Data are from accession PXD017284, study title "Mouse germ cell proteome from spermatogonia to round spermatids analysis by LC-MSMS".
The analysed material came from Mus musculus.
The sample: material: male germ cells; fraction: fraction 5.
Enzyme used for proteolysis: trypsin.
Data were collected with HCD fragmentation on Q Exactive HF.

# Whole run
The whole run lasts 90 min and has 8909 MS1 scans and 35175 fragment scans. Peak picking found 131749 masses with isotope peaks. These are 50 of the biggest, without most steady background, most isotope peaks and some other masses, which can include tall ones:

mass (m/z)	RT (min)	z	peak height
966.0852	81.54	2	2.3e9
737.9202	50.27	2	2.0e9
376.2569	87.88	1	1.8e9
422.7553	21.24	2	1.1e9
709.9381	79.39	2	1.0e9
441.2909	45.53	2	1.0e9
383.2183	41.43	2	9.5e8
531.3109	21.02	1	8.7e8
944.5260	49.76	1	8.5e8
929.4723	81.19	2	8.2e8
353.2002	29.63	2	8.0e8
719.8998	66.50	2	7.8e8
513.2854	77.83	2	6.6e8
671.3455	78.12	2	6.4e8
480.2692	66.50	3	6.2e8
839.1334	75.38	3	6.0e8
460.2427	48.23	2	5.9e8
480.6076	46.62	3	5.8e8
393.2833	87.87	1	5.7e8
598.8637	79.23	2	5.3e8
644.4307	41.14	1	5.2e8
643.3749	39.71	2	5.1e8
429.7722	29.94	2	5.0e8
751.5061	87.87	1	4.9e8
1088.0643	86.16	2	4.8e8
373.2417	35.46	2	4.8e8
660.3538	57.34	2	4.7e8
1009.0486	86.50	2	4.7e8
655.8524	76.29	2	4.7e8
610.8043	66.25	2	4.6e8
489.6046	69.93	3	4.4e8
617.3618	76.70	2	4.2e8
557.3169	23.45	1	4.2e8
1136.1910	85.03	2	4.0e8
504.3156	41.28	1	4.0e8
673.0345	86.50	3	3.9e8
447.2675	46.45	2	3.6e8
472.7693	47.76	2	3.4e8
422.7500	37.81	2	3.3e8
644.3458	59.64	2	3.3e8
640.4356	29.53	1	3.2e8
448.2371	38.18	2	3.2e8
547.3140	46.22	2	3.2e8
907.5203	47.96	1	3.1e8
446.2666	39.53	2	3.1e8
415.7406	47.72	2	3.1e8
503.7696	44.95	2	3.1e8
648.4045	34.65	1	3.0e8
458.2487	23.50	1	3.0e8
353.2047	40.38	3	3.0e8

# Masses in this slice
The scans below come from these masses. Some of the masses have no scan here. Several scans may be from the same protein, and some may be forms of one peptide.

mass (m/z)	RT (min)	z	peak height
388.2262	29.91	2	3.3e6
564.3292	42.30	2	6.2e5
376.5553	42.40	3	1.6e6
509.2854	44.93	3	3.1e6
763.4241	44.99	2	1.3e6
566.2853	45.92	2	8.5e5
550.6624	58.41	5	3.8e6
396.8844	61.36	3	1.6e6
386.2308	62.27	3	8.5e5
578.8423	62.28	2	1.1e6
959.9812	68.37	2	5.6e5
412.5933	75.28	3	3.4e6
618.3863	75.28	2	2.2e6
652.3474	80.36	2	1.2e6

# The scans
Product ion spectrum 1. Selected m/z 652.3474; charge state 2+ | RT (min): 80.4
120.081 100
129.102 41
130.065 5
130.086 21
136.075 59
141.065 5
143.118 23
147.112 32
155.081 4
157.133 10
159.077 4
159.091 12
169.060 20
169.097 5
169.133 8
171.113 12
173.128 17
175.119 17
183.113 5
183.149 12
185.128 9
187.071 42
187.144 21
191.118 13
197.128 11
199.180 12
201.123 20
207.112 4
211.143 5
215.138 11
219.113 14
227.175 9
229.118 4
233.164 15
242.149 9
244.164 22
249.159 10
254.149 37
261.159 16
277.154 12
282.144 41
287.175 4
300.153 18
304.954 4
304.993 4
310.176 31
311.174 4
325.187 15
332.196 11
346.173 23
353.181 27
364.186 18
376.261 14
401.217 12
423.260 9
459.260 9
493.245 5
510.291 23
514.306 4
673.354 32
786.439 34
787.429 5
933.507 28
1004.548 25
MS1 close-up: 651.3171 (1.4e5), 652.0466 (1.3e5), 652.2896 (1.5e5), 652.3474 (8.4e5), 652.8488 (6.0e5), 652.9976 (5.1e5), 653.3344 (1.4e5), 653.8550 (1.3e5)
Ranked matches: {"EGIAFLYSLYK": "very high, 99%"}
Source protein: DNA excision repair protein ERCC-6-like (Ercc6l, Q8BHK9)
Interpreted peaks:
| m/z | ion |
|---|---|
| 120.081 | Imm-F |
| 129.102 | y1-H2O |
| 130.086 | y1-NH3 |
| 136.075 | Imm-Y |
| 143.118 | int GI-CO |
| 147.112 | y1 |
| 157.133 | int IA-CO |
| 159.077 | a2 |
| 169.060 | b2-H2O |
| 171.113 | int GI |
| 173.128 | int SL-CO |
| 183.113 | int SL-H2O |
| 185.128 | int IA |
| 187.071 | b2 |
| 191.118 | int AF-CO |
| 201.123 | int SL |
| 219.113 | int AF |
| 233.164 | int FL-CO |
| 242.149 | int GIA |
| 249.159 | int LY-CO |
| 261.159 | int FL |
| 277.154 | int LY |
| 282.144 | b3-H2O |
| 300.153 | b3 |
| 310.176 | y2 |
| 332.196 | int IAF |
| 346.173 | int LYS-H2O |
| 353.181 | b4-H2O |
| 364.186 | int LYS |
| 423.260 | y3 |
| 510.291 | y4 |
| 673.354 | y5 |
| 786.439 | y6 |
| 933.507 | y7 |
| 1004.548 | y8 |

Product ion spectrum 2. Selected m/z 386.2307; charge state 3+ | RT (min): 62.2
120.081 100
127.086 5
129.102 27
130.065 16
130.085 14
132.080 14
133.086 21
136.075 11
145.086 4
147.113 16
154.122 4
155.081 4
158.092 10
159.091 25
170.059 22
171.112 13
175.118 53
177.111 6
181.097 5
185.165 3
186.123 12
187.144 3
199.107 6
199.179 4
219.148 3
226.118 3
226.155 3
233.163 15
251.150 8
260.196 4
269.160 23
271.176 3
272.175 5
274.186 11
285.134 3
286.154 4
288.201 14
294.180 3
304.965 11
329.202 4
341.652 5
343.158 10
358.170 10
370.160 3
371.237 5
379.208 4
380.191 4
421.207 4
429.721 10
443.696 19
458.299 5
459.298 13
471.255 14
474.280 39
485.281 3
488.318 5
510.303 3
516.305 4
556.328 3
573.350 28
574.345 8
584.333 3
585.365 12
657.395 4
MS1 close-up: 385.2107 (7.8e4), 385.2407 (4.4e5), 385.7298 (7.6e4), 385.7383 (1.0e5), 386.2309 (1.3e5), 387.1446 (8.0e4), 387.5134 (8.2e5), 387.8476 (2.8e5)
Ranked matches: {"KNDLIVWIR": "very high, 99%"}
Source protein: DNA excision repair protein ERCC-6-like (Ercc6l, Q8BHK9)
Interpreted peaks:
| m/z | ion |
|---|---|
| 158.092 | y1-NH3 |
| 159.091 | Imm-W |
| 175.118 | y1 |
| 226.118 | b2-NH3 |
| 271.176 | y2-NH3 |
| 288.201 | y2 |
| 343.158 | int NDL |
| 358.170 | b3 |
| 471.255 | b4 |
| 474.280 | y3 |
| 556.328 | y4-NH3 |
| 573.350 | y4 |
| 584.333 | b5 |

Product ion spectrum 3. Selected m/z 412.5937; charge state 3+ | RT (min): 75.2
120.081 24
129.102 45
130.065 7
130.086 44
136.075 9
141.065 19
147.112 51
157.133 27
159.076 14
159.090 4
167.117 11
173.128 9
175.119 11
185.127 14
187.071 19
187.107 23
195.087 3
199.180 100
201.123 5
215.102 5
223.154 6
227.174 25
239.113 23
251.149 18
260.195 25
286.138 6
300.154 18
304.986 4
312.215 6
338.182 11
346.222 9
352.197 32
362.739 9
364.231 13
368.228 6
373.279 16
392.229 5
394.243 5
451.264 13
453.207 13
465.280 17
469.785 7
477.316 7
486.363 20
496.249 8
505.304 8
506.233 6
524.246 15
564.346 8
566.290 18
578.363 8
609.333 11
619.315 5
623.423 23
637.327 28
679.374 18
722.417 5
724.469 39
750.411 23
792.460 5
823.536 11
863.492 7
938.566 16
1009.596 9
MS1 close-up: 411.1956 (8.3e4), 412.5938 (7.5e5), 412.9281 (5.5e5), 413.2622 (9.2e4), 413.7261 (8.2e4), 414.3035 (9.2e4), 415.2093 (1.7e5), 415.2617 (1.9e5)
Ranked matches: {"LLADVTHLLLK": "very high, 99%"}
Source protein: Protein zyg-11 homolog B (Zyg11b, Q3UFS0)
Interpreted peaks:
| m/z | ion |
|---|---|
| 129.102 | y1-H2O |
| 130.086 | y1-NH3 |
| 147.112 | y1 |
| 157.133 | int LA-CO |
| 159.076 | int AD-CO |
| 173.128 | int VT-CO |
| 185.127 | int LA |
| 187.071 | int AD |
| 187.107 | int DV-CO |
| 199.180 | a2 |
| 201.123 | int VT |
| 215.102 | int DV |
| 223.154 | int HL-CO |
| 227.174 | b2 |
| 239.113 | int TH |
| 251.149 | int HL |
| 260.195 | y2 |
| 286.138 | int ADV |
| 300.154 | int LAD |
| 312.215 | y5++ |
| 338.182 | int VTH |
| 352.197 | int THL |
| 362.739 | y6++ |
| 364.231 | int HLL |
| 373.279 | y3 |
| 451.264 | int VTHL |
| 453.207 | int DVTH |
| 465.280 | int THLL |
| 469.785 | y8++ |
| 477.316 | int HLLL |
| 486.363 | y4 |
| 505.304 | y9++ |
| 623.423 | y5 |
| 722.417 | a7 |
| 724.469 | y6 |
| 750.411 | b7 |
| 823.536 | y7 |
| 863.492 | b8 |
| 938.566 | y8 |
| 1009.596 | y9 |

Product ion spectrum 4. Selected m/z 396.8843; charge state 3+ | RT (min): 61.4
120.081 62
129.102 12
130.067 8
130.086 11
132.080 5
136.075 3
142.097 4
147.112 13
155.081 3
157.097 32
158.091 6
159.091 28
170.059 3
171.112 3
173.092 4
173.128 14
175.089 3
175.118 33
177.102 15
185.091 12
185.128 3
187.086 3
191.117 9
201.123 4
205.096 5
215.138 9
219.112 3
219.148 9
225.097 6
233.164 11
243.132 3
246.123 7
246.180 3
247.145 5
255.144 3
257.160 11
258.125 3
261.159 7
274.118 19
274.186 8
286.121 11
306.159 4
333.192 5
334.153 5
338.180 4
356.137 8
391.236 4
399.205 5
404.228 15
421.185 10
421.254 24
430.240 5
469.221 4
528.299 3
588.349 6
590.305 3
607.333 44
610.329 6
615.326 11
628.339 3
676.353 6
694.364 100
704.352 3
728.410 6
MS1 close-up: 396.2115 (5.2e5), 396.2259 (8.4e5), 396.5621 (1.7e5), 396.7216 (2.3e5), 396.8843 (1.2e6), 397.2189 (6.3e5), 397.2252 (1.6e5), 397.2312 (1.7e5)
Ranked matches: {"LEAFISHMLK": "very high, 99%"}
Source protein: 2-phosphoxylose phosphatase 1 (Pxylp1, Q8BHA9)
Interpreted peaks:
| m/z | ion |
|---|---|
| 120.081 | Imm-F |
| 129.102 | y1-H2O |
| 130.086 | y1-NH3 |
| 147.112 | y1 |
| 215.138 | a2 |
| 243.132 | b2 |
| 391.236 | y3 |
| 528.299 | y4 |
| 615.326 | y5 |
| 728.410 | y6 |

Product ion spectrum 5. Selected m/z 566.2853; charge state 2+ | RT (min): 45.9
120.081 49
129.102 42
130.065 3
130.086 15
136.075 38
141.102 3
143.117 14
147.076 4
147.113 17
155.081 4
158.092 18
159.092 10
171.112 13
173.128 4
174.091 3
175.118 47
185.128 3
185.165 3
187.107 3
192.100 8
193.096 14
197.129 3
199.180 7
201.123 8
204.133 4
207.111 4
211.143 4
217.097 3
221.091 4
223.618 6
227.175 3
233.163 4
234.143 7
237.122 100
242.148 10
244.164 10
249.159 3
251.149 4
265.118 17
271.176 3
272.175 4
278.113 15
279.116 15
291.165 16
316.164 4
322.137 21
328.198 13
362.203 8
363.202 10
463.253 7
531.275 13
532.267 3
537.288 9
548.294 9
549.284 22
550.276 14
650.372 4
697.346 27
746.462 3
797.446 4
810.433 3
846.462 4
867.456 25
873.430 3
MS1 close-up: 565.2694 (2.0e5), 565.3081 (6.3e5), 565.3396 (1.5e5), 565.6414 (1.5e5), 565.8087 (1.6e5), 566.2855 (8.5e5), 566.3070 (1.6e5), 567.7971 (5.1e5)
Ranked matches: {"TYGIFSTASGK": "very high, 99%"}
Source protein: Breast cancer type 2 susceptibility protein homolog (Brca2, P97929)
Interpreted peaks:
| m/z | ion |
|---|---|
| 120.081 | Imm-F |
| 129.102 | y1-H2O |
| 130.086 | y1-NH3 |
| 136.075 | Imm-Y |
| 143.117 | int GI-CO |
| 147.113 | y1 |
| 171.112 | int GI |
| 187.107 | y2-NH3 |
| 193.096 | int YG-CO |
| 204.133 | y2 |
| 221.091 | int YG |
| 223.618 | y5-NH3++ |
| 237.122 | a2 |
| 265.118 | b2 |
| 291.165 | y3 |
| 322.137 | b3 |
| 362.203 | y4 |
| 463.253 | y5 |
| 532.267 | y6-H2O |
| 550.276 | y6 |
| 697.346 | y7 |
| 810.433 | y8 |
| 867.456 | y9 |

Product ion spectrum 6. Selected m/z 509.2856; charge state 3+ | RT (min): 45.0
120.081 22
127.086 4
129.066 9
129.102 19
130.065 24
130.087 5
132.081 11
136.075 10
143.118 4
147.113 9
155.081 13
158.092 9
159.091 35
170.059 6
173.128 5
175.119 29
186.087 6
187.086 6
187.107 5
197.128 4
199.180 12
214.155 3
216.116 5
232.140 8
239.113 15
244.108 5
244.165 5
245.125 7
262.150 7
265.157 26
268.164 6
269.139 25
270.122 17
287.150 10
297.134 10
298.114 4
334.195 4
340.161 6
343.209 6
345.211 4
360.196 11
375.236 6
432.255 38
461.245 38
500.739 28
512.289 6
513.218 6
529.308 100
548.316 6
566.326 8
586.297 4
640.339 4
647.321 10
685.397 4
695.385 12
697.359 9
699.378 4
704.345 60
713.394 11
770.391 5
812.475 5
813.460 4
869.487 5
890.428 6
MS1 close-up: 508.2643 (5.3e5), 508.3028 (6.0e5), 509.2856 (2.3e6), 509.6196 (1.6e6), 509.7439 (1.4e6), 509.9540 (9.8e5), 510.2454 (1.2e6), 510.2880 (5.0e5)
Ranked matches: {"LLTHTFVGQPGLSR": "very high, 99%"}
Source protein: Mitogen-activated protein kinase kinase kinase kinase 5 (Map4k5, Q8BPM2)
Interpreted peaks:
| m/z | ion |
|---|---|
| 120.081 | Imm-F |
| 127.086 | int PG-CO |
| 155.081 | int PG |
| 158.092 | y1-NH3 |
| 175.119 | y1 |
| 186.087 | int GQ |
| 199.180 | a2 |
| 239.113 | int TH |
| 245.125 | y2-NH3 |
| 262.150 | y2 |
| 265.157 | y5++ |
| 268.164 | int PGL |
| 340.161 | int THT |
| 375.236 | y3 |
| 432.255 | y4 |
| 529.308 | y5 |
| 548.316 | b5-H2O |
| 566.326 | b5 |
| 640.339 | y6-NH3 |
| 685.397 | a6 |
| 695.385 | b6-H2O |
| 697.359 | y7-NH3 |
| 713.394 | b6 |
| 813.460 | y8 |
| 869.487 | b8 |
Probably co-isolated: QWGWTQGR/2 at m/z 509.74, with y2 232.140, y3 360.196, y4 461.245, y5 647.321, y6 704.345, y7 890.428

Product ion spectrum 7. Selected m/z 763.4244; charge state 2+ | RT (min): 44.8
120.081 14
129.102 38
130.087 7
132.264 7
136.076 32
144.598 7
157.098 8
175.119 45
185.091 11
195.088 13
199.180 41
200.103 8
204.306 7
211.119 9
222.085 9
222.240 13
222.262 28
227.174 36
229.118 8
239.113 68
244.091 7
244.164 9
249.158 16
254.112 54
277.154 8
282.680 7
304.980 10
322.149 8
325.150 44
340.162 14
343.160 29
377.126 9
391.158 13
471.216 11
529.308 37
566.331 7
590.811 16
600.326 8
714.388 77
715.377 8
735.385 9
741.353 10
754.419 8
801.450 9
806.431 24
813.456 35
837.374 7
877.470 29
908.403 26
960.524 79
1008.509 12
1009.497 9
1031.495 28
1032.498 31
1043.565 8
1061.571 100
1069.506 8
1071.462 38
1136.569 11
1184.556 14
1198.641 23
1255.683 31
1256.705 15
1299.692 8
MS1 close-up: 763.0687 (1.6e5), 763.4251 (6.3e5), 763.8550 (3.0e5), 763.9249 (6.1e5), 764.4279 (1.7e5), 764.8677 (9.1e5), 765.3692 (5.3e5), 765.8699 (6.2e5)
The same neutral mass as scan 6, at another charge and at about the same time. Shared peaks include that scan's b5, y1, y5 and y8.
Ranked matches: {"LLTHTFVGQPGLSR": "very high, 99%"}
Source protein: Mitogen-activated protein kinase kinase kinase kinase 5 (Map4k5, Q8BPM2)
Interpreted peaks:
| m/z | ion |
|---|---|
| 120.081 | Imm-F |
| 175.119 | y1 |
| 199.180 | a2 |
| 227.174 | b2 |
| 322.149 | int THT-H2O |
| 340.162 | int THT |
| 529.308 | y5 |
| 566.331 | b5 |
| 590.811 | y11-H2O++ |
| 714.388 | y7 |
| 754.419 | parent-H2O++ |
| 813.456 | y8 |
| 960.524 | y9 |
| 1043.565 | y10-H2O |
| 1061.571 | y10 |
| 1198.641 | y11 |
| 1299.692 | y12 |

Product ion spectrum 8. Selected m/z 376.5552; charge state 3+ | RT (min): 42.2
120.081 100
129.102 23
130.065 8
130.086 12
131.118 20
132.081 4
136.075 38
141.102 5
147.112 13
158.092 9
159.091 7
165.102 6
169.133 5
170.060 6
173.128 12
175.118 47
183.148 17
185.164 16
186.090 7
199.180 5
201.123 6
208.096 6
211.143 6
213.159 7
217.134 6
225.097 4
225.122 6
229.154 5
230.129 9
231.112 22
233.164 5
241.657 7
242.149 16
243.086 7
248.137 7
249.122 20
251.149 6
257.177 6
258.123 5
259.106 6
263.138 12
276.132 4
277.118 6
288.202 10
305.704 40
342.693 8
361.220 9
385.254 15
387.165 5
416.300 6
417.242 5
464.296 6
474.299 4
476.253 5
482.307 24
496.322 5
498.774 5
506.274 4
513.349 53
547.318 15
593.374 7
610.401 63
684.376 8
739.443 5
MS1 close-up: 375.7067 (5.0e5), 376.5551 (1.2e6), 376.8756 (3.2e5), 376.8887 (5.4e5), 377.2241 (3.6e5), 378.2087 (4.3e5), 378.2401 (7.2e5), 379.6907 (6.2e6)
Ranked matches: {"LQFEPPLRK": "very high, 99%"}
Source protein: Mitogen-activated protein kinase kinase kinase kinase 5 (Map4k5, Q8BPM2)
Interpreted peaks:
| m/z | ion |
|---|---|
| 120.081 | Imm-F |
| 129.102 | y1-H2O |
| 130.086 | y1-NH3 |
| 147.112 | y1 |
| 183.148 | int PL-CO |
| 211.143 | int PL |
| 225.122 | b2-NH3 |
| 242.149 | b2 |
| 248.137 | int QF-CO |
| 249.122 | int FE-CO |
| 257.177 | y4++ |
| 259.106 | int FE-H2O |
| 276.132 | int QF |
| 277.118 | int FE |
| 305.704 | y5++ |
| 361.220 | a3 |
| 416.300 | y3 |
| 464.296 | int PPLR |
| 496.322 | y4-NH3 |
| 513.349 | y4 |
| 593.374 | y5-NH3 |
| 610.401 | y5 |
| 739.443 | y6 |

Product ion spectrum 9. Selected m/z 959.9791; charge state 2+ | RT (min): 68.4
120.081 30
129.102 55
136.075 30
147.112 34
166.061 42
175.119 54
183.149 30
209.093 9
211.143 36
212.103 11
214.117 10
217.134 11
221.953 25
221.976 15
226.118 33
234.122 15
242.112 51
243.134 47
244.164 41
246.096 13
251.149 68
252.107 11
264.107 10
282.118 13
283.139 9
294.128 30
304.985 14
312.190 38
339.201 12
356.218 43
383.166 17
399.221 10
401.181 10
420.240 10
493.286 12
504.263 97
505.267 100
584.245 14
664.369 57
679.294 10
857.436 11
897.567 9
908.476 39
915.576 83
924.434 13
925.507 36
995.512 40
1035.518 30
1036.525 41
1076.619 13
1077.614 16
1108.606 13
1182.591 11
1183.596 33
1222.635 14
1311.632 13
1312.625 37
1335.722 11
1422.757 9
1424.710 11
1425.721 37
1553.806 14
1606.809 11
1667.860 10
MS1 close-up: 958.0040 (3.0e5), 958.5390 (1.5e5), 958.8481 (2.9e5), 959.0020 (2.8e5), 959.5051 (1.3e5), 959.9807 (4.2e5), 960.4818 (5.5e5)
Ranked matches: {"GSHTNSINISPFPFSSVK": "very high, 99%"}
Source protein: DNA excision repair protein ERCC-6-like (Ercc6l, Q8BHK9)
Interpreted peaks:
| m/z | ion |
|---|---|
| 120.081 | Imm-F |
| 129.102 | y1-H2O |
| 147.112 | y1 |
| 264.107 | b3-H2O |
| 282.118 | b3 |
| 383.166 | b4 |
| 420.240 | y4 |
| 584.245 | b6 |
| 664.369 | y6 |
| 908.476 | y8 |
| 924.434 | b9 |
| 995.512 | y9 |
| 1108.606 | y10 |
| 1222.635 | y11 |
| 1335.722 | y12 |
| 1422.757 | y13 |
Probably co-isolated: IHNKLEFPQIIYMDR/2 at m/z 959.00, with y1 175.119, b2 251.149, b4 493.286, y8 1035.518, y9 1182.591, y10 1311.632, y11 1424.710

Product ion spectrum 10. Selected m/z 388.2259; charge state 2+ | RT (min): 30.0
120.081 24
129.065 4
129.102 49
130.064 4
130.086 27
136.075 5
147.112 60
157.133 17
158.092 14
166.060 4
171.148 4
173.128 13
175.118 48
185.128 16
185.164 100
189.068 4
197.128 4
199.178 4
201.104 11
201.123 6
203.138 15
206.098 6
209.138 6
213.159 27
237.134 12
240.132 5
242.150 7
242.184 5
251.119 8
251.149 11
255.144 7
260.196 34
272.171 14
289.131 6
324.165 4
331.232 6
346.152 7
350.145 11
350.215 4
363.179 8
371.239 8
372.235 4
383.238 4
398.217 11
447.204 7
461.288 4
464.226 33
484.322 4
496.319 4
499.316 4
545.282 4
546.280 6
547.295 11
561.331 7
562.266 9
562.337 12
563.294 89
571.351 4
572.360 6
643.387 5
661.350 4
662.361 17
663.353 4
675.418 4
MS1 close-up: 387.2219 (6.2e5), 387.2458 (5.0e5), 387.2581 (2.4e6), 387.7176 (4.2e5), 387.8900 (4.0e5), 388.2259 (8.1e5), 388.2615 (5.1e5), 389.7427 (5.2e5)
Ranked matches: {"LVVTGMR": "very high, 99%"}
Source protein: Protein zyg-11 homolog B (Zyg11b, Q3UFS0)
Interpreted peaks:
| m/z | ion |
|---|---|
| 158.092 | y1-NH3 |
| 173.128 | int VT-CO |
| 175.118 | y1 |
| 185.164 | a2 |
| 189.068 | int GM |
| 201.123 | int VT |
| 213.159 | b2 |
| 289.131 | y2-NH3 |
| 346.152 | y3-NH3 |
| 363.179 | y3 |
| 447.204 | y4-NH3 |
| 464.226 | y4 |
| 545.282 | y5-H2O |
| 563.294 | y5 |
| 662.361 | y6 |

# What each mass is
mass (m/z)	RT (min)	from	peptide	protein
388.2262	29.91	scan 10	LVVTGMR	Zyg11b
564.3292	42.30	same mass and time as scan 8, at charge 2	LQFEPPLRK	Map4k5
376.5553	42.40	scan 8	LQFEPPLRK	Map4k5
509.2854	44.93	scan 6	LLTHTFVGQPGLSR	Map4k5
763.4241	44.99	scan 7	LLTHTFVGQPGLSR	Map4k5
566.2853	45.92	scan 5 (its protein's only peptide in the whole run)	TYGIFSTASGK	Brca2 (rests on one peptide)
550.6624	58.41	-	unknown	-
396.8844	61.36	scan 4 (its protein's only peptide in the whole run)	LEAFISHMLK	Pxylp1 (rests on one peptide)
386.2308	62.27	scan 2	KNDLIVWIR	Ercc6l
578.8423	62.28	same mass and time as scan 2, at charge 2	KNDLIVWIR	Ercc6l
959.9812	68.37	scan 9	GSHTNSINISPFPFSSVK	Ercc6l
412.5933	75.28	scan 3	LLADVTHLLLK	Zyg11b
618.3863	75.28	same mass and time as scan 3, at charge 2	LLADVTHLLLK	Zyg11b
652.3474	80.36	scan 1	EGIAFLYSLYK	Ercc6l

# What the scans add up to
- Scans 1, 2 and 9: 3 peptides of DNA excision repair protein ERCC-6-like (Ercc6l, Q8BHK9). These scans cover residues 103-113, 365-373 and 1034-1051 of its 1240 residues.
- Scans 3 and 10: 2 peptides of Protein zyg-11 homolog B (Zyg11b, Q3UFS0). These scans cover residues 365-371 and 403-413 of its 744 residues.
- Scans 6, 7 and 8: 2 peptides of Mitogen-activated protein kinase kinase kinase kinase 5 (Map4k5, Q8BPM2). These scans cover residues 271-284 and 342-350 of its 847 residues.